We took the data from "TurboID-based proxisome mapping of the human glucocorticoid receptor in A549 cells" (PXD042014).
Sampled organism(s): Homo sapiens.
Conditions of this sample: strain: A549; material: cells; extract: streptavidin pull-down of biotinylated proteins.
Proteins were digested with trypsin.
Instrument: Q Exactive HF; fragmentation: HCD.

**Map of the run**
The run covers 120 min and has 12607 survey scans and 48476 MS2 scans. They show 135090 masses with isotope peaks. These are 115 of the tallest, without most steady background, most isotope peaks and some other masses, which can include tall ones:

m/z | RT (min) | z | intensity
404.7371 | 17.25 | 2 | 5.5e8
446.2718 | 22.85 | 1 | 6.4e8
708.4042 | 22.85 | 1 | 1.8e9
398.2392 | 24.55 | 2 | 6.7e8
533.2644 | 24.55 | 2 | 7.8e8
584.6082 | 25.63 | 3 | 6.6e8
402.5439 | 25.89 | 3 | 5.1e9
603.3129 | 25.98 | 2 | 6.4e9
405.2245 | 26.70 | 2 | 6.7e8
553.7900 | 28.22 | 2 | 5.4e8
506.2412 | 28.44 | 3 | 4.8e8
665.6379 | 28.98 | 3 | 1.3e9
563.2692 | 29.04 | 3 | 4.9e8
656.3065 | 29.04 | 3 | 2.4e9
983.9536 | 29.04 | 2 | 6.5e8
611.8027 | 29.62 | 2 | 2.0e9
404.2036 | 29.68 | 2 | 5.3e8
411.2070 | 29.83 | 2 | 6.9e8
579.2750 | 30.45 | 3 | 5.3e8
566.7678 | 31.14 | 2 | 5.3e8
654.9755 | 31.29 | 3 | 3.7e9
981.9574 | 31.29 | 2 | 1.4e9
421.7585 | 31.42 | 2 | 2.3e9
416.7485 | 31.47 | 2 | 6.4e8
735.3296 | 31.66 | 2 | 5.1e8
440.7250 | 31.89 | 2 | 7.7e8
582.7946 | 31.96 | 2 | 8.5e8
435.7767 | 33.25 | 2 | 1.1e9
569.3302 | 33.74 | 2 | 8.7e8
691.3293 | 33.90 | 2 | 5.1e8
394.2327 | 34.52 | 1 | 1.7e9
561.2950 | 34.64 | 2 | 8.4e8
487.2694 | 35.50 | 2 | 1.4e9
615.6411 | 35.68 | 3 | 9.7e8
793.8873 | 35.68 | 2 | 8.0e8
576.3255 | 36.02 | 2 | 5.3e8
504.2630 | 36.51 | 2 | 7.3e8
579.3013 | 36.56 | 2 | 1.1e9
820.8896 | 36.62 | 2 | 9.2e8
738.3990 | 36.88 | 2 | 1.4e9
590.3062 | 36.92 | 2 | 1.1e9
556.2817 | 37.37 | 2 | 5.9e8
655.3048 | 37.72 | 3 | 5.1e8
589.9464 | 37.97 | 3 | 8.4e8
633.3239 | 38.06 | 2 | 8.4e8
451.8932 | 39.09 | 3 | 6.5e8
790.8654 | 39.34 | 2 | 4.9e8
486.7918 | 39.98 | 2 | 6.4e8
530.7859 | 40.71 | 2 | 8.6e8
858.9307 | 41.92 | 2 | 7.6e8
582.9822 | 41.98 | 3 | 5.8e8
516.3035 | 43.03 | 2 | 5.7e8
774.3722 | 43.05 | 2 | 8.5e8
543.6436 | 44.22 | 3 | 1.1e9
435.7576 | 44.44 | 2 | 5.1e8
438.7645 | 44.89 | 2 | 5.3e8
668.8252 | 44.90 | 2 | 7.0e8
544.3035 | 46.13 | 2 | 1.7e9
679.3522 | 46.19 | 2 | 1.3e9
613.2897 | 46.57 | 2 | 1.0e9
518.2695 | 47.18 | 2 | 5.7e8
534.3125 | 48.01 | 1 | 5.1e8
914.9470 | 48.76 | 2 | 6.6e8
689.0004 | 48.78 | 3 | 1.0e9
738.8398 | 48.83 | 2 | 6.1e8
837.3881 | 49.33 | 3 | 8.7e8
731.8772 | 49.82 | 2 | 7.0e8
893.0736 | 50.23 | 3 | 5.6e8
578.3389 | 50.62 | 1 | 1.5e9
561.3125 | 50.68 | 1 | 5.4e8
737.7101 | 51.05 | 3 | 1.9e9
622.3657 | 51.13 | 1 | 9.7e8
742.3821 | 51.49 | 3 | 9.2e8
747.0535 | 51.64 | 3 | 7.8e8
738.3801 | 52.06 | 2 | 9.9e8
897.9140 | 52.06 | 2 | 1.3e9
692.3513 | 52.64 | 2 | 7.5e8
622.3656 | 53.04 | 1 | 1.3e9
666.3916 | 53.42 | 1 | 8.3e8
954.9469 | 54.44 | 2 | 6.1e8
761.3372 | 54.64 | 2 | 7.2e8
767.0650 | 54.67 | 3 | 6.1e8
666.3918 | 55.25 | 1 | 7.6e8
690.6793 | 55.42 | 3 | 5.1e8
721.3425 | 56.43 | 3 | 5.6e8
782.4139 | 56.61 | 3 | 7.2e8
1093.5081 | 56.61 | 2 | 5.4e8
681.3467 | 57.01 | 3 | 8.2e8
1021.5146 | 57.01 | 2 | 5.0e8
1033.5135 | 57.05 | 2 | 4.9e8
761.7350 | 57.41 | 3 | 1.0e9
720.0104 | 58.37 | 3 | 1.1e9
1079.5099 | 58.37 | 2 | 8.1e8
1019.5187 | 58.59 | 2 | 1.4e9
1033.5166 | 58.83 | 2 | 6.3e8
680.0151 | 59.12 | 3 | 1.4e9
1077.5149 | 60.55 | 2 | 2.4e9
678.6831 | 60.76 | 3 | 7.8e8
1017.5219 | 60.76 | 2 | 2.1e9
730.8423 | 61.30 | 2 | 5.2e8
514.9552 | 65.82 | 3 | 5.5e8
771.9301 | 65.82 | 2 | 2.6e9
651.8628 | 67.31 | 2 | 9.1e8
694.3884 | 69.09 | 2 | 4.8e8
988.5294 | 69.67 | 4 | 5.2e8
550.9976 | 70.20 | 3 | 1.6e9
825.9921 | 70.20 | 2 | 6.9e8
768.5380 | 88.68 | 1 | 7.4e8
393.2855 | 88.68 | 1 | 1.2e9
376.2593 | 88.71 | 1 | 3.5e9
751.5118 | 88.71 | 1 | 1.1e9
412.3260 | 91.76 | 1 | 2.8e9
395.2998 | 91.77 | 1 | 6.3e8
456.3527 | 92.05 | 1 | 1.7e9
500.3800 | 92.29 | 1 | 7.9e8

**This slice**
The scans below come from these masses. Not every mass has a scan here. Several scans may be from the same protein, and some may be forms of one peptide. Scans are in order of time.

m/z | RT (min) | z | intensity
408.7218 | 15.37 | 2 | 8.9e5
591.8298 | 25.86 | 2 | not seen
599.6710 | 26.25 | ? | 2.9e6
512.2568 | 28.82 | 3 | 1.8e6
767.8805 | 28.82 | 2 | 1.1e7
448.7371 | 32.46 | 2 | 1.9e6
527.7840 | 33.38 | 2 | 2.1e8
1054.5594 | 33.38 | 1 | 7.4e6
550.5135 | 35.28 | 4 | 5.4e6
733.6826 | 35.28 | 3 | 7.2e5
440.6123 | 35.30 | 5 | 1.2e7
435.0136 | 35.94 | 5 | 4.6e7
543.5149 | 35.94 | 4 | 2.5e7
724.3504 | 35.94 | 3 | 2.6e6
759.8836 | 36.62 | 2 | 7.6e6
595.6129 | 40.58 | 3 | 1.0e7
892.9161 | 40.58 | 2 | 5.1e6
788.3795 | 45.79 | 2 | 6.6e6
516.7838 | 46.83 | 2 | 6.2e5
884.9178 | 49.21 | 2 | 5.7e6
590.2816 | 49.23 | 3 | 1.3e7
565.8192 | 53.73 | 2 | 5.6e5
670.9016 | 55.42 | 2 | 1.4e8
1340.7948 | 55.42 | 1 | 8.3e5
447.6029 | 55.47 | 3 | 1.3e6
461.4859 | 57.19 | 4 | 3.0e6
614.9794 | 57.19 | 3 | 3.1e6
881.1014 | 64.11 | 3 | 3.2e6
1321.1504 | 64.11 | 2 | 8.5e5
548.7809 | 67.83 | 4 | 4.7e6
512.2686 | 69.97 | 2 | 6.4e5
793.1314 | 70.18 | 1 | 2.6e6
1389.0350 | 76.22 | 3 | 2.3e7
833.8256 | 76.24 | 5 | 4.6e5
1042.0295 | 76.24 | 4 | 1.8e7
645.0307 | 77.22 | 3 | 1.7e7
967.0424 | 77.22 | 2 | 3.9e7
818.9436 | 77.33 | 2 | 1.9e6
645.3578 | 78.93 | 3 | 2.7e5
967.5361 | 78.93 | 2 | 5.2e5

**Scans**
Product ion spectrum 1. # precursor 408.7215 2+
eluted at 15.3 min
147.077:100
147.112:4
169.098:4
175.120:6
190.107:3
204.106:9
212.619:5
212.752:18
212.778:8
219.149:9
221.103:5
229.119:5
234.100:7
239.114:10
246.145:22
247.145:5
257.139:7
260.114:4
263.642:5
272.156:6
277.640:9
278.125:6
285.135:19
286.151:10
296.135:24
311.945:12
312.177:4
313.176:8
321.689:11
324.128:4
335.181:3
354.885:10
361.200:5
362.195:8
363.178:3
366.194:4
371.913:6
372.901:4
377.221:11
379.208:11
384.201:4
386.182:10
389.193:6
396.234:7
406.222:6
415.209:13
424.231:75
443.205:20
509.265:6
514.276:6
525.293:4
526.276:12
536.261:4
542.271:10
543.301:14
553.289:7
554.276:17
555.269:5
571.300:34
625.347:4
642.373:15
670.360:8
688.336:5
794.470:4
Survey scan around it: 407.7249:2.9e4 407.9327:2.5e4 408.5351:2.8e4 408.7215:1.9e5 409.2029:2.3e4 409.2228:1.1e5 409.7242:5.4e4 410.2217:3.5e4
Top candidate: KGTHFVQ, 0.80
Source protein: Methylcrotonoyl-CoA carboxylase beta chain, mitochondrial (MCCC2, Q9HCC0), if the peptide is right
Fragment annotation:
y1: 147.077
b2-NH3: 169.098
b4-NH3²⁺: 204.106
b4²⁺: 212.619
FV-CO internal: 219.149
TH-H2O internal: 221.103
y2-NH3: 229.119
TH internal: 239.114
y2: 246.145
FV internal: 247.145
HF-CO internal: 257.139
b5-NH3²⁺: 277.640
GTH-H2O internal: 278.125
HF internal: 285.135
b5²⁺: 286.151
GTH internal: 296.135
HFV internal: 384.201
THF internal: 386.182
a4: 396.234
b4-H2O: 406.222
b4: 424.231
GTHF internal: 443.205
a5: 543.301
b5-H2O: 553.289
b5-NH3: 554.276
b5: 571.300
a6: 642.373
b6: 670.360
y6: 688.336

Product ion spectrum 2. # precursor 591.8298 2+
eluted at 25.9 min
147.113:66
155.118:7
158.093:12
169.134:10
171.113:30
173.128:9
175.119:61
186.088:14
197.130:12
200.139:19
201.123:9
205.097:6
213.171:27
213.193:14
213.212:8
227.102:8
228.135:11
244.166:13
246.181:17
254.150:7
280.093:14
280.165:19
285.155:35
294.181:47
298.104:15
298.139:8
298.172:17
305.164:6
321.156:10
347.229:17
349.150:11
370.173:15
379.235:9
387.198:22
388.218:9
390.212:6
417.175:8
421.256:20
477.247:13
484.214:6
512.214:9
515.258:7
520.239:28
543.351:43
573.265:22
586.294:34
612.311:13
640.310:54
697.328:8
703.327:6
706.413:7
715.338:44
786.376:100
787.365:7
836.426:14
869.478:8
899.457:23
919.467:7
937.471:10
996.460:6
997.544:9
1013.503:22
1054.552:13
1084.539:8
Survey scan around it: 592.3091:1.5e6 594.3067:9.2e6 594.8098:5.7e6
Top candidate: KGGAYYPVTVK, 0.99
Source protein: Methylcrotonoyl-CoA carboxylase beta chain, mitochondrial (MCCC2, Q9HCC0)
Fragment annotation:
y1: 147.113
GGA internal: 186.088
y2: 246.181
y3: 347.229
GGAY internal: 349.150
b5: 477.247
y5: 543.351
a6: 612.311
b6: 640.310
y6: 706.413
b8: 836.426
y7: 869.478
b9-H2O: 919.467
b9: 937.471
y9: 997.544
y10: 1054.552

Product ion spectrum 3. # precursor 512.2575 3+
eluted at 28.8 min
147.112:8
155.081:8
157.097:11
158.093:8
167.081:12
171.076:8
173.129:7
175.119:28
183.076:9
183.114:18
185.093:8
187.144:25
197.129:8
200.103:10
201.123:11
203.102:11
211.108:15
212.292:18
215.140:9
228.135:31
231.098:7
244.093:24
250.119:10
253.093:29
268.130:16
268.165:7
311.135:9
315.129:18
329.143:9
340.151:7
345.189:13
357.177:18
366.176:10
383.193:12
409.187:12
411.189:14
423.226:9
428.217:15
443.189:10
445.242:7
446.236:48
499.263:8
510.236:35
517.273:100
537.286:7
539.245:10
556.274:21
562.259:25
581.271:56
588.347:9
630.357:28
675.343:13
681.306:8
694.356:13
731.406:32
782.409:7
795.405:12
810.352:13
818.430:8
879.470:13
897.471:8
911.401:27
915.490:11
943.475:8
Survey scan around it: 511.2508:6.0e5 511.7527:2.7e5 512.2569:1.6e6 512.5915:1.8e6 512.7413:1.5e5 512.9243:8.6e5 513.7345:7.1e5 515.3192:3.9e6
Top candidate: LNEAQPSTIATSM(ox)R, 0.99
Source protein: Eukaryotic translation initiation factor 6 (EIF6, P56537)
Fragment annotation:
y1-NH3: 158.093
y1: 175.119
b2-NH3: 211.108
b2: 228.135
EAQ-H2O internal: 311.135
NEA internal: 315.129
EAQ internal: 329.143
b3-NH3: 340.151
y3-CH4SO: 345.189
b3: 357.177
y3: 409.187
b4-NH3: 411.189
b4: 428.217
NEAQ internal: 443.189
y4-CH4SO: 446.236
y4: 510.236
y5-CH4SO: 517.273
b5-NH3: 539.245
b5: 556.274
y5: 581.271
y6-CH4SO: 630.357
y6: 694.356
y7-CH4SO: 731.406
y7: 795.405
y9-CH4SO: 915.490

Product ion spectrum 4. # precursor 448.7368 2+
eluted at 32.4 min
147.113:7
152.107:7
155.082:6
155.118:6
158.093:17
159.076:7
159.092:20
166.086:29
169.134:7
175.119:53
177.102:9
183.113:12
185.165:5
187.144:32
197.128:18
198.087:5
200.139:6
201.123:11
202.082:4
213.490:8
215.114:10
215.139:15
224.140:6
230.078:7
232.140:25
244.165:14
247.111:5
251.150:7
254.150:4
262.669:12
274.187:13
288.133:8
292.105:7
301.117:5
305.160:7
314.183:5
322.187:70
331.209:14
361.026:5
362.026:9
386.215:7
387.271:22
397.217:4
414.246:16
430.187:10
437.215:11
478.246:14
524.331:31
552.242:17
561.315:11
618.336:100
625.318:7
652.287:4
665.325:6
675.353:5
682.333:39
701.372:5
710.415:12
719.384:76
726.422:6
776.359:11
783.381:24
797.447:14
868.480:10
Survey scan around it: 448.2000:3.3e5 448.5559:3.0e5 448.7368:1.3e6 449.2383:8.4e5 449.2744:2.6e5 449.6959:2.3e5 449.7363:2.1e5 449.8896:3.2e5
Top candidate: ITGFM(ox)VGR, 0.99
Source protein: Methylcrotonoyl-CoA carboxylase beta chain, mitochondrial (MCCC2, Q9HCC0)
Fragment annotation:
y1-NH3: 158.093
y1: 175.119
a2: 187.144
b2-H2O: 197.128
y2-NH3: 215.114
b2: 215.139
y2: 232.140
a3: 244.165
b3-H2O: 254.150
y3-NH3: 314.183
y3: 331.209
y4-CH4SO: 414.246
y4: 478.246
y5-CH4SO: 561.315
y6-CH4SO: 618.336
y5: 625.318
y6: 682.333
y7-CH4SO: 719.384
y7: 783.381

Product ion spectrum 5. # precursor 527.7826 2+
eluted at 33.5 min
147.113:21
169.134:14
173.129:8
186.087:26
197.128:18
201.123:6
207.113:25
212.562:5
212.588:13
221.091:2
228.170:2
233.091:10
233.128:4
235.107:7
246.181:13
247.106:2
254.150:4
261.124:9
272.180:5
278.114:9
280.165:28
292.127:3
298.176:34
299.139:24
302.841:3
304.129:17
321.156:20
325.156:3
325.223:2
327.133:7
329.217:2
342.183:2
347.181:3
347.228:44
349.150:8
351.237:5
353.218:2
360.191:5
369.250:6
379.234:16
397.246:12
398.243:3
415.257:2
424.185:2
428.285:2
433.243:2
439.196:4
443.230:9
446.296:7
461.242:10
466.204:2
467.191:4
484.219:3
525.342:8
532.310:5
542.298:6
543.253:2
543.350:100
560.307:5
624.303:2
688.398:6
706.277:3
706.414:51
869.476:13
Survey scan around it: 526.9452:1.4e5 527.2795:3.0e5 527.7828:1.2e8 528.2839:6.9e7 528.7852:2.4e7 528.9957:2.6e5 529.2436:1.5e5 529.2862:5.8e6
Against scan 2, this peptide measures about 128.09 Da lighter. Recurring here: scan 2's y1, y2, y3, y5, y6 and y7. Shifted by that mass: scan 2's b5 to 349.150 (b4 here).
Top candidate: GGAYYPVTVK, 0.99
Source protein: Methylcrotonoyl-CoA carboxylase beta chain, mitochondrial (MCCC2, Q9HCC0)
Fragment annotation:
y1: 147.113
PV-CO internal: 169.134
VT-CO internal: 173.129
b3: 186.087
PV internal: 197.128
VT internal: 201.123
AY-CO internal: 207.113
y2-H2O: 228.170
YP-CO internal: 233.128
AY internal: 235.107
y2: 246.181
YP internal: 261.124
y5²⁺: 272.180
PVT-H2O internal: 280.165
GAY internal: 292.127
PVT internal: 298.176
YY-CO internal: 299.139
a4: 321.156
YY internal: 327.133
y3-H2O: 329.217
y3: 347.228
b4: 349.150
YPV internal: 360.191
PVTV internal: 397.246
YYP internal: 424.185
y4-H2O: 428.285
y4: 446.296
YPVT internal: 461.242
y5-H2O: 525.342
y5: 543.350
y6-H2O: 688.398
y6: 706.414
y7: 869.476

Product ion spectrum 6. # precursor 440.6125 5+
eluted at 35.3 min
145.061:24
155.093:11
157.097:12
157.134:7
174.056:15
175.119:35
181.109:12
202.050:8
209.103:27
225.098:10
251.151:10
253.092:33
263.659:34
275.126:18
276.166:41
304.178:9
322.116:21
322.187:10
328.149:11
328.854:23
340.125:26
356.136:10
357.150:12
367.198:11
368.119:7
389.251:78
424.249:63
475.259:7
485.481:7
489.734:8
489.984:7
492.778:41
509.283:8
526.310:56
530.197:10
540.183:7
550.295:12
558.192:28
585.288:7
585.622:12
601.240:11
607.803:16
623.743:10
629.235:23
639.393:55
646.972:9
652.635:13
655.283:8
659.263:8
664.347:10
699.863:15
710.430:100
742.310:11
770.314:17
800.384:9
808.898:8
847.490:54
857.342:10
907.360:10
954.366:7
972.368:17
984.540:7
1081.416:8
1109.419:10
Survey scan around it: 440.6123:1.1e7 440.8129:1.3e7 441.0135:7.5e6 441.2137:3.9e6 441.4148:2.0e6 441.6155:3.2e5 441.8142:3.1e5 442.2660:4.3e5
Top candidate: SGVSDHW(diox)ALDDHHALHLTR, 0.90
Source protein: Methylcrotonoyl-CoA carboxylase beta chain, mitochondrial (MCCC2, Q9HCC0)
Fragment annotation:
b2: 145.061
GV internal: 157.097
y1: 175.119
HA-CO internal: 181.109
HA internal: 209.103
DH-CO internal: 225.098
LH internal: 251.151
DH internal: 253.092
y4²⁺: 263.659
HH internal: 275.126
y2: 276.166
SDH-H2O internal: 322.116
HAL internal: 322.187
y8³⁺: 328.854
SDH internal: 340.125
HW(diox) internal: 356.136
y9³⁺: 367.198
DDH internal: 368.119
y3: 389.251
y7²⁺: 424.249
y8²⁺: 492.778
y4-NH3: 509.283
y4: 526.310
y9²⁺: 550.295
SDHW(diox) internal: 558.192
y14³⁺: 585.288
y14³⁺+i: 585.622
y10²⁺: 607.803
y5: 639.393
y11²⁺: 664.347
y12²⁺: 699.863
y6: 710.430
y13-NH3²⁺: 800.384
y13²⁺: 808.898
y7: 847.490
y8: 984.540

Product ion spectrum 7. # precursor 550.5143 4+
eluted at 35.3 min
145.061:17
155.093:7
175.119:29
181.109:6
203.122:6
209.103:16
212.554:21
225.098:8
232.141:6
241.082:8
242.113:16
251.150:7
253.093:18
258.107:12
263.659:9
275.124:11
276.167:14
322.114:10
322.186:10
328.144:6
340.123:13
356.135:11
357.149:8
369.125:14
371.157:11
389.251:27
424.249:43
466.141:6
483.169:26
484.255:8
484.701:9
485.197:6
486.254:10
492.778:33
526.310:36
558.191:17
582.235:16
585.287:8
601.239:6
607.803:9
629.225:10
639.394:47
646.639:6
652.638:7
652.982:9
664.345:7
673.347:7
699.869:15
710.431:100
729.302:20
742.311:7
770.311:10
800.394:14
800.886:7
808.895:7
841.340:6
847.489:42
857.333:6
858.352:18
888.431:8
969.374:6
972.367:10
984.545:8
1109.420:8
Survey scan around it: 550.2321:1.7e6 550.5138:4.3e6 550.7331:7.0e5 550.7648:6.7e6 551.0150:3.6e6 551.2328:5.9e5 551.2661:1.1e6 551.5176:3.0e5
The same neutral mass as scan 6, at another charge and at about the same time. Shared peaks include that scan's y7²⁺, y8, y8²⁺, y10²⁺, y11²⁺, y12²⁺, y13²⁺ and y14³⁺.
Top candidate: SGVSDHW(diox)ALDDHHALHLTR, 0.90
Source protein: Methylcrotonoyl-CoA carboxylase beta chain, mitochondrial (MCCC2, Q9HCC0)
Fragment annotation:
b2: 145.061
y1: 175.119
HA-CO internal: 181.109
HA internal: 209.103
DH-CO internal: 225.098
LH internal: 251.150
DH internal: 253.093
y4²⁺: 263.659
HH internal: 275.124
y2: 276.167
SDH-H2O internal: 322.114
HAL internal: 322.186
SDH internal: 340.123
HW(diox) internal: 356.135
y3: 389.251
y7²⁺: 424.249
y8²⁺: 492.778
y4: 526.310
SDHW(diox) internal: 558.191
y14³⁺: 585.287
y10²⁺: 607.803
y5: 639.394
y16³⁺: 652.638
y11²⁺: 664.345
y12²⁺: 699.869
y6: 710.431
y13-NH3²⁺: 800.394
y13²⁺: 808.895
y7: 847.489
y8: 984.545

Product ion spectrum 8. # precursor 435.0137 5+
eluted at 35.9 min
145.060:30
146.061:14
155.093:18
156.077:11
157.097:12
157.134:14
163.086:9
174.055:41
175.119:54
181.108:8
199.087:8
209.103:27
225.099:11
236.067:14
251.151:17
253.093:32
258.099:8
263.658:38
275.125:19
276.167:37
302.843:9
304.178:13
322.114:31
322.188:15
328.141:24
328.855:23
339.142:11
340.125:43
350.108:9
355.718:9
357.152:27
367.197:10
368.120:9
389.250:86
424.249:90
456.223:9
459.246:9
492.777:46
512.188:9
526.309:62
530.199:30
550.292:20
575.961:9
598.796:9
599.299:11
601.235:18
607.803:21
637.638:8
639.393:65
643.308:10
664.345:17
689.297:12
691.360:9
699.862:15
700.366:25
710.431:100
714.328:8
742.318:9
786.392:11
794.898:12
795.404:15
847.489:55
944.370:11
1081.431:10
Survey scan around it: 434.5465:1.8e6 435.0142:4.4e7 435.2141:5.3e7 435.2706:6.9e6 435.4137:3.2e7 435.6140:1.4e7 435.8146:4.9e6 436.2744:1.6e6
Relative to scan 6, this peptide measures about 27.99 Da lighter. The peaks in common include scan 6's y7²⁺, y8²⁺, y8³⁺, y9²⁺, y9³⁺, y10²⁺, y11²⁺ and y12²⁺. Moved by the same mass, divided by the ion's charge: that scan's y13²⁺ to 794.898, y14³⁺ to 575.961.
Top candidate: SGVSDHW(kyn)ALDDHHALHLTR, 0.85
Source protein: Methylcrotonoyl-CoA carboxylase beta chain, mitochondrial (MCCC2, Q9HCC0)
Fragment annotation:
b2: 145.060
GV internal: 157.097
y1: 175.119
HA-CO internal: 181.108
HA internal: 209.103
DH-CO internal: 225.099
LH internal: 251.151
DH internal: 253.093
y4²⁺: 263.658
HH internal: 275.125
y2: 276.167
SDH-H2O internal: 322.114
HAL internal: 322.188
HW(kyn) internal: 328.141
y8³⁺: 328.855
SDH internal: 340.125
y6²⁺: 355.718
y9³⁺: 367.197
DDH internal: 368.120
y3: 389.250
y7²⁺: 424.249
HHAL internal: 459.246
y8²⁺: 492.777
y4: 526.309
SDHW(kyn) internal: 530.199
y9²⁺: 550.292
y14³⁺: 575.961
y10-H2O²⁺: 598.796
y10-H2O²⁺+i: 599.299
y10²⁺: 607.803
y5: 639.393
y16³⁺: 643.308
y11²⁺: 664.345
y12²⁺: 699.862
y6: 710.431
y13-NH3²⁺: 786.392
y13²⁺: 794.898
y13²⁺+i: 795.404
y7: 847.489

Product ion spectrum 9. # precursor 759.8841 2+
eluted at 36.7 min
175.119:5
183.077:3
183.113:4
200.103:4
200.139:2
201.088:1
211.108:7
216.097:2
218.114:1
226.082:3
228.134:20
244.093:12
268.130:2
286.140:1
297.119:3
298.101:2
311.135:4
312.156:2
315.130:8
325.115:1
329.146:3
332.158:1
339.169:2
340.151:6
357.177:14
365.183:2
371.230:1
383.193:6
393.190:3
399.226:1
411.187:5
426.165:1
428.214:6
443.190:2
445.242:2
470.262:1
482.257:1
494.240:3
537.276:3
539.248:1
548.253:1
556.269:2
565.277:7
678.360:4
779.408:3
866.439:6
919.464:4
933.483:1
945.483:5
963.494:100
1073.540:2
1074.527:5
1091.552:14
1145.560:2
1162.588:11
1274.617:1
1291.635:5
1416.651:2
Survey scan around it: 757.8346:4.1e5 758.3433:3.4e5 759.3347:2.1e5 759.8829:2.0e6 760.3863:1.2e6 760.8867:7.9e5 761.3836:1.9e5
Compared with scan 3, this peptide measures about 16.00 Da lighter. Recurring here: scan 3's b2, b3, b4, b5 and y1. Shifted by that mass: scan 3's y3 to 393.190, y4 to 494.240, y5 to 565.277, y6 to 678.360, y7 to 779.408.
Top candidate: LNEAQPSTIATSMR, 0.99
Source protein: Eukaryotic translation initiation factor 6 (EIF6, P56537)
Fragment annotation:
y1: 175.119
EA-H2O internal: 183.077
AQ internal: 200.103
a2: 200.139
EA internal: 201.088
b2-NH3: 211.108
NE-CO internal: 216.097
NE-H2O internal: 226.082
b2: 228.134
NE internal: 244.093
PST-H2O internal: 268.130
PST internal: 286.140
NEA-H2O internal: 297.119
EAQ-H2O internal: 311.135
NEA internal: 315.130
EAQ internal: 329.146
b3-H2O: 339.169
b3-NH3: 340.151
b3: 357.177
y3: 393.190
PSTI internal: 399.226
b4-NH3: 411.187
b4: 428.214
NEAQ internal: 443.190
PSTIA internal: 470.262
y4: 494.240
y10-H2O²⁺: 537.276
b5-NH3: 539.248
y5-NH3: 548.253
b5: 556.269
y5: 565.277
y6: 678.360
y7: 779.408
y8: 866.439
y9-H2O: 945.483
y9: 963.494
y10-H2O: 1073.540
y10-NH3: 1074.527
y10: 1091.552
y11-NH3: 1145.560
y11: 1162.588
y12-NH3: 1274.617
y12: 1291.635

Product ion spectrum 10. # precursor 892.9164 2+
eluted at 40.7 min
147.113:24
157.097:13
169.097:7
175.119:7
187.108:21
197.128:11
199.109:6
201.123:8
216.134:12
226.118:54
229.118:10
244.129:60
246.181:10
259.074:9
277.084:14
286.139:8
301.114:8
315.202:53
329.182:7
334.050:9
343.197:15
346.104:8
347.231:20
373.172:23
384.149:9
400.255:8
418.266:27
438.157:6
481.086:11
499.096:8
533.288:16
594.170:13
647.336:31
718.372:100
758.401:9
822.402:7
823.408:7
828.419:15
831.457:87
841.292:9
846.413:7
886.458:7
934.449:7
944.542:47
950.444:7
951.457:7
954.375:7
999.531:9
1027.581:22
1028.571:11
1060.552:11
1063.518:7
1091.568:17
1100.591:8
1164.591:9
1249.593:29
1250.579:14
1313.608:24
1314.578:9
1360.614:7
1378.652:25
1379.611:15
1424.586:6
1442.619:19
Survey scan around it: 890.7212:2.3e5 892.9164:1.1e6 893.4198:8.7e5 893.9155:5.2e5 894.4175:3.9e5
Top candidate: VSGVEC(cys)M(ox)IIANDATVK, 0.90
Source protein: Methylcrotonoyl-CoA carboxylase beta chain, mitochondrial (MCCC2, Q9HCC0)
Fragment annotation:
y1: 147.113
GV internal: 157.097
b2-H2O: 169.097
b2: 187.108
TV internal: 201.123
a3: 216.134
b3-H2O: 226.118
VE internal: 229.118
b3: 244.129
y2: 246.181
GVE internal: 286.139
AND internal: 301.114
a4: 315.202
b4: 343.197
y3: 347.231
SGVE internal: 373.172
y4-H2O: 400.255
y4: 418.266
EC(cys)M(ox)-H2O internal: 481.086
EC(cys)M(ox) internal: 499.096
y5: 533.288
y6: 647.336
y7: 718.372
y8: 831.457
b7: 841.292
y9: 944.542
b8: 954.375
y10-CH4SO: 1027.581
y10: 1091.568
y11-CH4SO: 1249.593
y12: 1442.619

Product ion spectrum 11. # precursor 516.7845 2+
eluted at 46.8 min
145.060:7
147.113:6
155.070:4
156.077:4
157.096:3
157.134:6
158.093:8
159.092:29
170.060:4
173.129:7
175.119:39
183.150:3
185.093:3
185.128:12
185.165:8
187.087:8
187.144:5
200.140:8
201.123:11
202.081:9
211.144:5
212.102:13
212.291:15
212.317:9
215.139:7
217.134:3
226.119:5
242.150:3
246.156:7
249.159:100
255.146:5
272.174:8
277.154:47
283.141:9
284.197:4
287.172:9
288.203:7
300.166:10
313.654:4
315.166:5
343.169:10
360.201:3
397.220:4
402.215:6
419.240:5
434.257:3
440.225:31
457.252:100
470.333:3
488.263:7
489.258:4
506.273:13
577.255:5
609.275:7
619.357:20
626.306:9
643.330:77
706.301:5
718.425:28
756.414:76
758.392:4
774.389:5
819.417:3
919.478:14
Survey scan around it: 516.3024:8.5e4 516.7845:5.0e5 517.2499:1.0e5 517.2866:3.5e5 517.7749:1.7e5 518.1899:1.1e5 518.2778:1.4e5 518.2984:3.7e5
Top candidate: LYIWPNAR, 0.99
Source protein: Methylcrotonoyl-CoA carboxylase beta chain, mitochondrial (MCCC2, Q9HCC0)
Fragment annotation:
y1-NH3: 158.093
immonium W: 159.092
y1: 175.119
PN internal: 212.102
y2: 246.156
a2: 249.159
b2: 277.154
PNA internal: 283.141
y5-NH3²⁺: 313.654
y3-NH3: 343.169
y3: 360.201
IWP internal: 397.220
y4-NH3: 440.225
y4: 457.252
y5-NH3: 626.306
y5: 643.330
y6: 756.414
y7: 919.478

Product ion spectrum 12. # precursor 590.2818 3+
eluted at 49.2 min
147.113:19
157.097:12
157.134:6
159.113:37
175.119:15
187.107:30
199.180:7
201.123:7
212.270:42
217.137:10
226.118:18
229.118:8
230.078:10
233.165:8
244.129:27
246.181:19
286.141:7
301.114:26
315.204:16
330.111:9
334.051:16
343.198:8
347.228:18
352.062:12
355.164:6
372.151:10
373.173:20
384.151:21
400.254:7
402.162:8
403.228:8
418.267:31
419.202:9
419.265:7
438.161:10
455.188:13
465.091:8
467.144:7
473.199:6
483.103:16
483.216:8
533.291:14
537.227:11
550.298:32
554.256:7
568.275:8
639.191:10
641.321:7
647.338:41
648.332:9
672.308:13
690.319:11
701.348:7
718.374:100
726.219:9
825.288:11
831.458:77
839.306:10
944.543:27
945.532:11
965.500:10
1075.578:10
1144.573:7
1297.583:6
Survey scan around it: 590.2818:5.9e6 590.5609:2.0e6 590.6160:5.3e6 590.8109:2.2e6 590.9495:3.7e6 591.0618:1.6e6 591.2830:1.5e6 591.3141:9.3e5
Compared with scan 10, this peptide measures about 15.99 Da lighter. Recurring here: that scan's y2, y3, y4, y5, y6, y7, y8 and y9. Shifted by that mass: scan 10's b7 to 825.288, y10 to 1075.578.
Top candidate: VSGVEC(cys)MIIANDATVK, 0.90
Source protein: Methylcrotonoyl-CoA carboxylase beta chain, mitochondrial (MCCC2, Q9HCC0)
Fragment annotation:
y1: 147.113
GV internal: 157.097
a2: 159.113
b2: 187.107
y4-NH3²⁺: 201.123
b3-H2O: 226.118
VE internal: 229.118
ND internal: 230.078
b3: 244.129
y2: 246.181
GVE internal: 286.141
AND internal: 301.114
a4: 315.204
EC(cys)-H2O internal: 334.051
b4: 343.198
y3: 347.228
EC(cys) internal: 352.062
ANDA internal: 372.151
SGVE internal: 373.173
y4-H2O: 400.254
NDAT internal: 402.162
y4: 418.267
EC(cys)M-H2O internal: 465.091
C(cys)MI internal: 467.144
EC(cys)M internal: 483.103
y5: 533.291
y6: 647.338
y7-NH3: 701.348
y7: 718.374
b7: 825.288
y8: 831.458
y9: 944.543
y10: 1075.578
y11: 1297.583

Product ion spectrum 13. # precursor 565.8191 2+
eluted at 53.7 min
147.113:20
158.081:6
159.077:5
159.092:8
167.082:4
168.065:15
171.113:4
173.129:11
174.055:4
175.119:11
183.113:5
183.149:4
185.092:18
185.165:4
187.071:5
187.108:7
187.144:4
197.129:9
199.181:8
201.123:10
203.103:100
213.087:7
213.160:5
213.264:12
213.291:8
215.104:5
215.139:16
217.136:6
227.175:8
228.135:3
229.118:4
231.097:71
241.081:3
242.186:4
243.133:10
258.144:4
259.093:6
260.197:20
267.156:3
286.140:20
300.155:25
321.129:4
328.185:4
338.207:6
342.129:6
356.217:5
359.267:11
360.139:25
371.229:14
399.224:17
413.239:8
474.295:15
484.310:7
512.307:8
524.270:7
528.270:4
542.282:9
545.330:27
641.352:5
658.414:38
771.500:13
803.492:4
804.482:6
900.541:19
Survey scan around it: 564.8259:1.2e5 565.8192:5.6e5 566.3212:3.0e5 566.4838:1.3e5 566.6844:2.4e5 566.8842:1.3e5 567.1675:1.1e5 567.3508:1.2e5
Top candidate: TEEILADVLK, 0.99
Source protein: Eukaryotic translation initiation factor 6 (EIF6, P56537)
Fragment annotation:
y1: 147.113
AD-CO internal: 159.077
VL-CO internal: 185.165
AD internal: 187.071
DV-CO internal: 187.108
IL-CO internal: 199.181
a2: 203.103
b2-H2O: 213.087
VL internal: 213.160
DV internal: 215.104
EI-CO internal: 215.139
IL internal: 227.175
b2: 231.097
EE-H2O internal: 241.081
y2-H2O: 242.186
EI internal: 243.133
EE internal: 259.093
y2: 260.197
ADV internal: 286.140
LAD internal: 300.155
DVL internal: 328.185
EIL-H2O internal: 338.207
b3-H2O: 342.129
EIL internal: 356.217
y3: 359.267
b3: 360.139
LADV internal: 399.224
ILAD internal: 413.239
y4: 474.295
y5: 545.330
y6: 658.414
y7: 771.500
y8: 900.541

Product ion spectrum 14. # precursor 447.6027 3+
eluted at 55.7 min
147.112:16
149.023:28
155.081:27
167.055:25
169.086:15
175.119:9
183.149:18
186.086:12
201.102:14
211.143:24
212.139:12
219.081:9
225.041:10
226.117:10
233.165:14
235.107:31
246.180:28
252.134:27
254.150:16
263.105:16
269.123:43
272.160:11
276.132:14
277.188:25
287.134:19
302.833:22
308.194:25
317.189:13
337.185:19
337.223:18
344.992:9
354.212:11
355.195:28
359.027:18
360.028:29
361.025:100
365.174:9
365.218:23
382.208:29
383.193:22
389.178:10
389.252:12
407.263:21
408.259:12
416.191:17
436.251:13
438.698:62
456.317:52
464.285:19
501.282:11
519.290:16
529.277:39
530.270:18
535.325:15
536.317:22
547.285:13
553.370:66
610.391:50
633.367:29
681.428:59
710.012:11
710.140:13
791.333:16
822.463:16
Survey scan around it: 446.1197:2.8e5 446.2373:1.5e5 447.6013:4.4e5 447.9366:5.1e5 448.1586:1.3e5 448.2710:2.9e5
Top candidate: QGTIFLAGPPLVK, 0.99
Source protein: Methylcrotonoyl-CoA carboxylase beta chain, mitochondrial (MCCC2, Q9HCC0)
Fragment annotation:
y1: 147.112
b2: 186.086
AGP internal: 226.117
y2: 246.180
GPP internal: 252.134
GTI-H2O internal: 254.150
b3-H2O: 269.123
GTI internal: 272.160
y5²⁺: 277.188
b3: 287.134
PPL internal: 308.194
GPPL internal: 365.218
b4-H2O: 382.208
b4-NH3: 383.193
PPLV internal: 407.263
y4: 456.317
a5: 519.290
b5-H2O: 529.277
b5: 547.285
y5: 553.370
y6: 610.391
y7: 681.428

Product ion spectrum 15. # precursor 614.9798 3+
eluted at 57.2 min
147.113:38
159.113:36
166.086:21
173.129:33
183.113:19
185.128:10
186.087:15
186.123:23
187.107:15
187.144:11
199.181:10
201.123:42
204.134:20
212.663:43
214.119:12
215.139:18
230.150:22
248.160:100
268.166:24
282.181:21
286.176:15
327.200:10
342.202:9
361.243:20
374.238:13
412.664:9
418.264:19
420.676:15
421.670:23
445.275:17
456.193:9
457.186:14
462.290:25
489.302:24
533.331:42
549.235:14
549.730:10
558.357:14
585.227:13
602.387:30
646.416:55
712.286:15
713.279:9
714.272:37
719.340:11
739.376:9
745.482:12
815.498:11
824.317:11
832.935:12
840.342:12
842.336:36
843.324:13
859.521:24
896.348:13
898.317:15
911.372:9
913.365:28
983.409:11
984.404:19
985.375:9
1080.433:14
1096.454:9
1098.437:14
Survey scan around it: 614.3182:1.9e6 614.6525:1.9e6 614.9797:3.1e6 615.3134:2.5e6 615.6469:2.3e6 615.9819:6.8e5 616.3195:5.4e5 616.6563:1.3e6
Top candidate: ISVM(ox)GGEQAANVLATITK, carrying an aluminium ion in place of three protons (+23.958 Da) at an undetermined site, 0.90
Source protein: Methylcrotonoyl-CoA carboxylase beta chain, mitochondrial (MCCC2, Q9HCC0)
Fragment annotation:
y1: 147.113
SV-CO internal: 159.113
a2: 173.129
b2-H2O: 183.113
LA internal: 185.128
AN internal: 186.087
NV-CO internal: 186.123
SV internal: 187.107
TI-CO internal: 187.144
b2: 201.123
NV internal: 214.119
TI internal: 215.139
y2-H2O: 230.150
y2: 248.160
LAT-H2O internal: 268.166
b3-H2O: 282.181
LAT internal: 286.176
NVL internal: 327.200
y3: 361.243
y4: 462.290
y5: 533.331
y6: 646.416
b7: 714.272
y7: 745.482
b8-H2O: 824.317
b8: 842.336
y8: 859.521
b9-NH3: 896.348
b9: 913.365
b10: 984.404
b11-H2O: 1080.433
b11: 1098.437

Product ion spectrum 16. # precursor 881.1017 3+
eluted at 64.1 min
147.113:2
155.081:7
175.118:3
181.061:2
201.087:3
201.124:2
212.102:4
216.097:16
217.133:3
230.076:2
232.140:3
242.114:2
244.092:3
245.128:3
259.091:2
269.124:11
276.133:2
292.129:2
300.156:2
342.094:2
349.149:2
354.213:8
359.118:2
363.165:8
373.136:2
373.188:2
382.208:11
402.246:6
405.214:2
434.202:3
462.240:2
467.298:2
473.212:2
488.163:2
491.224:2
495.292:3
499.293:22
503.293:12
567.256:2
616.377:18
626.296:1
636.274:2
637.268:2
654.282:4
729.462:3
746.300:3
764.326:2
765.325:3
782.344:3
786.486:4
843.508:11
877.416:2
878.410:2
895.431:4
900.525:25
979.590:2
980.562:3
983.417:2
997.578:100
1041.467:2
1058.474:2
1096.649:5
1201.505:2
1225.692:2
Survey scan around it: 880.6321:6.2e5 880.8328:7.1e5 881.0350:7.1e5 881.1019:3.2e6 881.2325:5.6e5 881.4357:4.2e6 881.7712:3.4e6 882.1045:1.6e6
Top candidate: SQFAGYQLYDNEEVPGGGIITGIGR, 0.99
Source protein: Methylcrotonoyl-CoA carboxylase beta chain, mitochondrial (MCCC2, Q9HCC0)
Fragment annotation:
PG internal: 155.081
y1: 175.118
PGG internal: 212.102
b2: 216.097
DN internal: 230.076
y2: 232.140
NE internal: 244.092
EE internal: 259.091
PGGG internal: 269.124
QF internal: 276.133
YQ internal: 292.129
GYQ internal: 349.149
DNE internal: 359.118
b3: 363.165
NEE internal: 373.136
PGGGI internal: 382.208
y4: 402.246
YQL internal: 405.214
b4: 434.202
b5-H2O: 473.212
DNEE internal: 488.163
b5: 491.224
PGGGII internal: 495.292
y11²⁺: 499.293
y5: 503.293
y6: 616.377
a6: 626.296
b6-H2O: 636.274
b6: 654.282
y7: 729.462
b7-NH3: 765.325
b7: 782.344
y8: 786.486
y9: 843.508
b8-H2O: 877.416
b8-NH3: 878.410
b8: 895.431
y10: 900.525
y11: 997.578
b9-NH3: 1041.467
y12: 1096.649
y13: 1225.692

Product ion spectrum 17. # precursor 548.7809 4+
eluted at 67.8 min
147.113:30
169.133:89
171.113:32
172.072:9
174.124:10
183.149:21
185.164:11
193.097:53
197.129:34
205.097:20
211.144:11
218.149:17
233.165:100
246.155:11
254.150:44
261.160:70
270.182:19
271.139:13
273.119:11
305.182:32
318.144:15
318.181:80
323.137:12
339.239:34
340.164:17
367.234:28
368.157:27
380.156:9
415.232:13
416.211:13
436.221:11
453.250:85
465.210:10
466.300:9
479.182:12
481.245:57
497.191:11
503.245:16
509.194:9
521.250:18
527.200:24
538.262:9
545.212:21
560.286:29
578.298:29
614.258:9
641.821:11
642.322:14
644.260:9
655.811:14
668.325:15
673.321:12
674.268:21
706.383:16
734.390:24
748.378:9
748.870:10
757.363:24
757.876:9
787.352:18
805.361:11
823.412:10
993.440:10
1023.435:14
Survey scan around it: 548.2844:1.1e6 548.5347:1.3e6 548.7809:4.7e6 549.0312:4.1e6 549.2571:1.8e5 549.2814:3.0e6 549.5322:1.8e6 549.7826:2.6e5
Top candidate: IFGYPVGIVGNNGVLFSESAK plus an aluminium ion in place of three protons (+23.958 Da), site not determined, 0.90
Source protein: Methylcrotonoyl-CoA carboxylase beta chain, mitochondrial (MCCC2, Q9HCC0)
Fragment annotation:
y1: 147.113
y2: 218.149
a2: 233.165
PVG internal: 254.150
b2: 261.160
VGI internal: 270.182
VGN internal: 271.139
y3: 305.182
GYP internal: 318.144
b3: 318.181
PVGI internal: 367.234
a4: 453.250
FGYP internal: 465.210
PVGIV internal: 466.300
b4: 481.245
y5-H2O: 527.200
y10²⁺: 538.262
y5: 545.212
b5-H2O: 560.286
b5: 578.298
y13²⁺: 673.321
y6-H2O: 674.268
b7: 734.390
y7-H2O: 787.352
y7: 805.361

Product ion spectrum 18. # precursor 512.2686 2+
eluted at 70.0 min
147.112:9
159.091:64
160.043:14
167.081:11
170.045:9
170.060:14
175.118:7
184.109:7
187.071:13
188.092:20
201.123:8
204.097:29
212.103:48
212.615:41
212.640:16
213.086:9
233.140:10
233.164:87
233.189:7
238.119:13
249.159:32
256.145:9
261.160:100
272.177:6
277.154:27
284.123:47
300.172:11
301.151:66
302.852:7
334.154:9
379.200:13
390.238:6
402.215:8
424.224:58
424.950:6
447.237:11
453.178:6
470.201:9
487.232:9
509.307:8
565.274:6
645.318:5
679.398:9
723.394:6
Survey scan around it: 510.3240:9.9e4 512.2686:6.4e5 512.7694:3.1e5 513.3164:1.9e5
Top candidate: FLYIWPNA, 0.98
Source protein: Methylcrotonoyl-CoA carboxylase beta chain, mitochondrial (MCCC2, Q9HCC0)
Fragment annotation:
immonium W: 159.091
PN-CO internal: 184.109
y2-NH3: 187.071
y2: 204.097
PN internal: 212.103
a2: 233.164
LY-CO internal: 249.159
b2: 261.160
IW-CO internal: 272.177
LY internal: 277.154
y3-NH3: 284.123
IW internal: 300.172
y3: 301.151
LYI internal: 390.238
b3: 424.224
y4-NH3: 470.201
y4: 487.232
b5: 723.394

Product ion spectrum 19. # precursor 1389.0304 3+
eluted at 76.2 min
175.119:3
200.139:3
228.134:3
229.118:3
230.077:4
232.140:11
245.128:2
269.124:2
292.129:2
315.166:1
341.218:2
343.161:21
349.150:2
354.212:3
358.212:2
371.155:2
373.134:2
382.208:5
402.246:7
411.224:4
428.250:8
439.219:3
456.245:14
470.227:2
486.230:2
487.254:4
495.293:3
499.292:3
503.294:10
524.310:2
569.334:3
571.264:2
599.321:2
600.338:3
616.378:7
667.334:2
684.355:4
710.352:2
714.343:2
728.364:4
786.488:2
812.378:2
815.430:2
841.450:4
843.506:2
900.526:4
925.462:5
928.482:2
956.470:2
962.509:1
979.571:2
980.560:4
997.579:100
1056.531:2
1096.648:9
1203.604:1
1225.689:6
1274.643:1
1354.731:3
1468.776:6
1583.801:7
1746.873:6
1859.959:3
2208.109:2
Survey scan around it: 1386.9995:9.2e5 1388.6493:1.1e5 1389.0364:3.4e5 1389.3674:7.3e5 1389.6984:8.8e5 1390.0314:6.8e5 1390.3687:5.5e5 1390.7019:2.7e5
Relative to scan 16, this peptide measures about 1523.79 Da heavier. Shared peaks include scan 16's y6, y8, y9, y10, y11, y11²⁺, y12 and y13.
Top candidate: IDNLIDPGSPFLELSQFAGYQLYDNEEVPGGGIITGIGR, 0.99
Source protein: Methylcrotonoyl-CoA carboxylase beta chain, mitochondrial (MCCC2, Q9HCC0)
Fragment annotation:
y1: 175.119
NL-CO internal: 200.139
NL internal: 228.134
b2: 229.118
DN internal: 230.077
y2: 232.140
PF internal: 245.128
PGGG internal: 269.124
YQ internal: 292.129
a3: 315.166
NLI internal: 341.218
b3: 343.161
GYQ internal: 349.150
PFL internal: 358.212
NEE internal: 373.134
PGGGI internal: 382.208
y4: 402.246
a4: 428.250
b4-NH3: 439.219
b4: 456.245
PFLE internal: 487.254
PGGGII internal: 495.293
y11²⁺: 499.292
y5: 503.294
b5: 569.334
PGSPFL internal: 599.321
PFLEL internal: 600.338
y6: 616.378
b6-NH3: 667.334
b6: 684.355
y8: 786.488
y9: 843.506
y10: 900.526
b9: 925.462
y11-H2O: 979.571
y11-NH3: 980.560
y11: 997.579
y12: 1096.648
y13: 1225.689
y14: 1354.731
y15: 1468.776
y16: 1583.801
y17: 1746.873
y18: 1859.959
y21: 2208.109

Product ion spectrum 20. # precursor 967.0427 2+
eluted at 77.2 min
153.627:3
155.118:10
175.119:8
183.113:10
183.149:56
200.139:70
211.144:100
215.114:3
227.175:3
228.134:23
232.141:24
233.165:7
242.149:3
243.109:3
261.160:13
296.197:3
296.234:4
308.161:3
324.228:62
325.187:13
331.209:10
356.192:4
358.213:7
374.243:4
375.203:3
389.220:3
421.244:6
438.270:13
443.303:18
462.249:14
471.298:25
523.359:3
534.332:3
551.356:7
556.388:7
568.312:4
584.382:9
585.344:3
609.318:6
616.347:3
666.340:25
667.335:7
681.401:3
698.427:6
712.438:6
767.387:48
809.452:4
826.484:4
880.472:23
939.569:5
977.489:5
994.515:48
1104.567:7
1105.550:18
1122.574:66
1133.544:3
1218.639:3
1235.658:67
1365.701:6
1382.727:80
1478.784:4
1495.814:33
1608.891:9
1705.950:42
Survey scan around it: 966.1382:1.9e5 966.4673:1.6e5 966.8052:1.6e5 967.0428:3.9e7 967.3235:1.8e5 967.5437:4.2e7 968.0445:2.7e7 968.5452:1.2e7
Relative to scan 4, this peptide measures about 1036.61 Da heavier. Recurring here: that scan's y1, y2 and y3.
Top candidate: NIPLLFLQNITGFMVGR, 0.99
Source protein: Methylcrotonoyl-CoA carboxylase beta chain, mitochondrial (MCCC2, Q9HCC0)
Fragment annotation:
y1: 175.119
IP-CO internal: 183.149
a2: 200.139
IP internal: 211.144
y2-NH3: 215.114
LL internal: 227.175
b2: 228.134
y2: 232.141
LF-CO internal: 233.165
LQ internal: 242.149
QN internal: 243.109
LF internal: 261.160
b3-NH3: 308.161
IPL internal: 324.228
b3: 325.187
y3: 331.209
LQN internal: 356.192
LLF internal: 374.243
FLQ internal: 389.220
b4-NH3: 421.244
b4: 438.270
y4: 462.249
PLLF internal: 471.298
a5: 523.359
b5-NH3: 534.332
b5: 551.356
PLLFL internal: 584.382
y5: 609.318
y6: 666.340
b6-NH3: 681.401
b6: 698.427
PLLFLQ internal: 712.438
y7: 767.387
y8: 880.472
b8: 939.569
y9-NH3: 977.489
y9: 994.515
y10-H2O: 1104.567
y10-NH3: 1105.550
y10: 1122.574
y11-NH3: 1218.639
y11: 1235.658
y12-NH3: 1365.701
y12: 1382.727
y13-NH3: 1478.784
y13: 1495.814
y14: 1608.891
y15: 1705.950

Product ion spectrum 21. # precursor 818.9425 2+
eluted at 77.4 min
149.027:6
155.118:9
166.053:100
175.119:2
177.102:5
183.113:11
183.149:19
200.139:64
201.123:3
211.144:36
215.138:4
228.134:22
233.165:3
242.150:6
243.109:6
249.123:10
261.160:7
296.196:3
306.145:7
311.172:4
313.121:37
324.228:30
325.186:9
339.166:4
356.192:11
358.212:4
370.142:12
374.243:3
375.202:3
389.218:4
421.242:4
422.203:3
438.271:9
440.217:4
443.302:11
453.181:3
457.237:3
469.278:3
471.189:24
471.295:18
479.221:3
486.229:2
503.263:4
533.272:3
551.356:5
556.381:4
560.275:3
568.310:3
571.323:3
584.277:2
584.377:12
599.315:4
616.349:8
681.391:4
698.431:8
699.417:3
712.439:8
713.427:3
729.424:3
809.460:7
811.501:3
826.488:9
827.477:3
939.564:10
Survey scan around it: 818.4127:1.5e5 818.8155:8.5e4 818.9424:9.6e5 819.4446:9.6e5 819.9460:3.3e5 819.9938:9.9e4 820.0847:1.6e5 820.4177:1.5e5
Compared with scan 20, this peptide measures about 296.20 Da lighter. Shared peaks include scan 20's b2, b3, b4, b5, b6 and b8. Moved by the same mass: that scan's y4 to 166.053 (y1 here), y5 to 313.121 (y2 here), y6 to 370.142 (y3 here), y7 to 471.189 (y4 here), y8 to 584.277 (y5 here).
Top candidate: NIPLLFLQNITGFM(ox), 0.99
Source protein: Methylcrotonoyl-CoA carboxylase beta chain, mitochondrial (MCCC2, Q9HCC0)
Fragment annotation:
y1: 166.053
IP-CO internal: 183.149
a2: 200.139
IP internal: 211.144
IT internal: 215.138
b2: 228.134
LF-CO internal: 233.165
LQ internal: 242.150
QN internal: 243.109
y2-CH4SO: 249.123
LF internal: 261.160
y3-CH4SO: 306.145
y2: 313.121
IPL internal: 324.228
b3: 325.186
LQN internal: 356.192
y3: 370.142
LLF internal: 374.243
FLQ internal: 389.218
b4-NH3: 421.242
b4: 438.271
y4-H2O: 453.181
QNIT internal: 457.237
LQNI internal: 469.278
y4: 471.189
PLLF internal: 471.295
FLQN internal: 503.263
b5: 551.356
y5: 584.277
PLLFL internal: 584.377
b6-NH3: 681.391
b6: 698.431
PLLFLQ internal: 712.439
b7: 811.501
b8: 939.564

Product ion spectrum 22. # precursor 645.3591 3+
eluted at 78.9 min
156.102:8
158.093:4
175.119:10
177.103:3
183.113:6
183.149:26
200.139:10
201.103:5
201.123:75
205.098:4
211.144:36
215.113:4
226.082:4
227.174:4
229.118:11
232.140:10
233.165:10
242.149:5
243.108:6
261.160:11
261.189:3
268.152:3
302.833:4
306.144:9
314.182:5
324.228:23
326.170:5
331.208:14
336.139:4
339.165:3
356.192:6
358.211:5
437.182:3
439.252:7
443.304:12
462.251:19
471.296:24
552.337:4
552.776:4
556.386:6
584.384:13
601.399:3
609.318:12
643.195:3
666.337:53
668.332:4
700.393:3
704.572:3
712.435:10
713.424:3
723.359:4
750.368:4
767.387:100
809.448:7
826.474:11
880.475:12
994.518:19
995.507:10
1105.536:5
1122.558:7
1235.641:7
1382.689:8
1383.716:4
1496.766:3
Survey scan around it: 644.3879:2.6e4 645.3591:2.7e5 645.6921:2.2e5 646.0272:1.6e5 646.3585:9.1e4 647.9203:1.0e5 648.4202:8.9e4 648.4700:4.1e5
Compared with scan 20, this peptide measures about 0.98 Da heavier. Shared peaks include that scan's y4, y5, y6, y7, y8, y9, y10 and y11. Shifted by that mass: scan 20's b2 to 229.118, b3 to 326.170, b4 to 439.252, b5 to 552.337.
Top candidate: N(deam)IPLLFLQNITGFMVGR, 0.98
Source protein: Methylcrotonoyl-CoA carboxylase beta chain, mitochondrial (MCCC2, Q9HCC0)
Fragment annotation:
y1-NH3: 158.093
y1: 175.119
GF-CO internal: 177.103
IP-CO internal: 183.149
a2: 201.123
GF internal: 205.098
IP internal: 211.144
y2-NH3: 215.113
LL internal: 227.174
b2: 229.118
y2: 232.140
LF-CO internal: 233.165
LQ internal: 242.149
QN internal: 243.108
LF internal: 261.160
TGF internal: 306.144
y3-NH3: 314.182
IPL internal: 324.228
b3: 326.170
y3: 331.208
GFM internal: 336.139
LQN internal: 356.192
TGFM internal: 437.182
b4: 439.252
y4: 462.251
PLLF internal: 471.296
b5: 552.337
y10-H2O²⁺: 552.776
PLLFL internal: 584.384
y5: 609.318
y6: 666.337
PLLFLQ internal: 712.435
y7-NH3: 750.368
y7: 767.387
y8: 880.475
y9: 994.518
y10-NH3: 1105.536
y10: 1122.558
y11: 1235.641

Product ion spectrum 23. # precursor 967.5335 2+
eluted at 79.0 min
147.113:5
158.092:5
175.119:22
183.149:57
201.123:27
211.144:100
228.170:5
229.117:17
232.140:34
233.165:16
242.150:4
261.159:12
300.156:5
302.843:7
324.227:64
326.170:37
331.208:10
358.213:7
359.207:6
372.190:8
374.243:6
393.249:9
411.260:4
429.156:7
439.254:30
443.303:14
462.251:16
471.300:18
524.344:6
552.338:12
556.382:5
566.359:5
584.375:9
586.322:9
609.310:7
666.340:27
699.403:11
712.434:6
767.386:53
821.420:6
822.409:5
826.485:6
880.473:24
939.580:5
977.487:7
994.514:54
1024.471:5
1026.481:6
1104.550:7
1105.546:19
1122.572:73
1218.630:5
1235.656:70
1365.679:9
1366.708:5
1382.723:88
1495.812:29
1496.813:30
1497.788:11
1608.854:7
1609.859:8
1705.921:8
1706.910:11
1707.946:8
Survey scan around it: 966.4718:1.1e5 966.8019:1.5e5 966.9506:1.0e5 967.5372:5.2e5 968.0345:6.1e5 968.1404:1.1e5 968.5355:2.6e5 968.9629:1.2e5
The same neutral mass as scan 22, in a different charge state and at about the same time. The peaks in common include that scan's y4, y5, y6, y7, y8, y9, y10 and y11.
Top candidate: N(deam)IPLLFLQNITGFMVGR, 0.98
Source protein: Methylcrotonoyl-CoA carboxylase beta chain, mitochondrial (MCCC2, Q9HCC0)
Fragment annotation:
y1-NH3: 158.092
y1: 175.119
IP-CO internal: 183.149
a2: 201.123
IP internal: 211.144
b2: 229.117
y2: 232.140
LF-CO internal: 233.165
LQ internal: 242.150
LF internal: 261.159
IPL internal: 324.227
b3: 326.170
y3: 331.208
LLF internal: 374.243
a4: 411.260
b4: 439.254
y4: 462.251
a5: 524.344
b5: 552.338
PLLFL internal: 584.375
y5: 609.310
y6: 666.340
b6: 699.403
PLLFLQ internal: 712.434
y7: 767.386
y8: 880.473
y9-NH3: 977.487
y9: 994.514
y10-H2O: 1104.550
y10-NH3: 1105.546
y10: 1122.572
y11-NH3: 1218.630
y11: 1235.656
y12: 1382.723
y13: 1495.812
y13+i: 1496.813

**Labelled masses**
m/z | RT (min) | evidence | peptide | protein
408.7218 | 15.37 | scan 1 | KGTHFVQ (uncertain) | MCCC2, if the peptide is right
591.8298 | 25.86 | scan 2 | KGGAYYPVTVK | MCCC2
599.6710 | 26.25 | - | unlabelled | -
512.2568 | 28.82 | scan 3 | LNEAQPSTIATSM(ox)R | EIF6
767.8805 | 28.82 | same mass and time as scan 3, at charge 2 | LNEAQPSTIATSM(ox)R | EIF6
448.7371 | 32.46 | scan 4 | ITGFM(ox)VGR | MCCC2
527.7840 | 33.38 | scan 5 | GGAYYPVTVK | MCCC2
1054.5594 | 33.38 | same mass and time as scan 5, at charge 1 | GGAYYPVTVK | MCCC2
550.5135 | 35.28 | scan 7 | SGVSDHW(diox)ALDDHHALHLTR | MCCC2
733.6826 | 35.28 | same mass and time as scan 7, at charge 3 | SGVSDHW(diox)ALDDHHALHLTR | MCCC2
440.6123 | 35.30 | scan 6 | SGVSDHW(diox)ALDDHHALHLTR | MCCC2
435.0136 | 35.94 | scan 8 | SGVSDHW(kyn)ALDDHHALHLTR | MCCC2
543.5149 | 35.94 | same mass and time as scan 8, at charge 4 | SGVSDHW(kyn)ALDDHHALHLTR | MCCC2
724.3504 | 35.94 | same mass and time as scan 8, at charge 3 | SGVSDHW(kyn)ALDDHHALHLTR | MCCC2
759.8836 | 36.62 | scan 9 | LNEAQPSTIATSMR | EIF6
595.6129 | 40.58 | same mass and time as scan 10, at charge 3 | VSGVEC(cys)M(ox)IIANDATVK | MCCC2
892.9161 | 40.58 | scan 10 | VSGVEC(cys)M(ox)IIANDATVK | MCCC2
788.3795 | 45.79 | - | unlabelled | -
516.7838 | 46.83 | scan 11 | LYIWPNAR | MCCC2
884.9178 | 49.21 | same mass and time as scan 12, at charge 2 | VSGVEC(cys)MIIANDATVK | MCCC2
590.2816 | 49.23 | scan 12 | VSGVEC(cys)MIIANDATVK | MCCC2
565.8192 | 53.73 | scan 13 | TEEILADVLK | EIF6
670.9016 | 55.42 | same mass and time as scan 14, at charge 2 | QGTIFLAGPPLVK | MCCC2
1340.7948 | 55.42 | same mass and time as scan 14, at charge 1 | QGTIFLAGPPLVK | MCCC2
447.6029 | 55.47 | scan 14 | QGTIFLAGPPLVK | MCCC2
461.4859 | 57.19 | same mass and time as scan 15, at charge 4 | ISVM(ox)GGEQAANVLATITK with an aluminium ion in place of three protons (+23.958 Da) (unlocalised) | MCCC2
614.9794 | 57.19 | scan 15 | ISVM(ox)GGEQAANVLATITK with an aluminium ion in place of three protons (+23.958 Da); the site is not settled | MCCC2
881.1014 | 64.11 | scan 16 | SQFAGYQLYDNEEVPGGGIITGIGR | MCCC2
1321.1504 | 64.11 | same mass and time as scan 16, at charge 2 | SQFAGYQLYDNEEVPGGGIITGIGR | MCCC2
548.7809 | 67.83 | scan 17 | IFGYPVGIVGNNGVLFSESAK + an aluminium ion in place of three protons (+23.958 Da) (site open) | MCCC2
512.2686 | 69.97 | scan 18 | FLYIWPNA | MCCC2
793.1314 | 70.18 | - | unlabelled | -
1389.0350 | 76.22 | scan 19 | IDNLIDPGSPFLELSQFAGYQLYDNEEVPGGGIITGIGR | MCCC2
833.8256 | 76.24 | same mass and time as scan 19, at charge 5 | IDNLIDPGSPFLELSQFAGYQLYDNEEVPGGGIITGIGR | MCCC2
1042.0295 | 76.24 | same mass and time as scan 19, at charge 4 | IDNLIDPGSPFLELSQFAGYQLYDNEEVPGGGIITGIGR | MCCC2
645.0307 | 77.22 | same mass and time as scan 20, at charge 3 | NIPLLFLQNITGFMVGR | MCCC2
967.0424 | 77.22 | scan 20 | NIPLLFLQNITGFMVGR | MCCC2
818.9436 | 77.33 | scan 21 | NIPLLFLQNITGFM(ox) | MCCC2
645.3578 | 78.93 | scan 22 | N(deam)IPLLFLQNITGFMVGR | MCCC2
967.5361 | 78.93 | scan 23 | N(deam)IPLLFLQNITGFMVGR | MCCC2

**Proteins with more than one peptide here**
- Scans 2, 4, 5, 6, 7, 8, 10, 11, 12, 14, 15, 16, 17, 18, 19, 20, 21, 22 and 23: 14 peptides of Methylcrotonoyl-CoA carboxylase beta chain, mitochondrial (MCCC2, Q9HCC0). These scans cover residues 87-151, 236-248, 270-288, 362-382, 395-411 and 461-487 of its 563 residues. Scan 1 may belong here too.
- Scans 3, 9 and 13: 2 peptides of Eukaryotic translation initiation factor 6 (EIF6, P56537). These scans cover residues 125-134 and 224-237 of its 245 residues.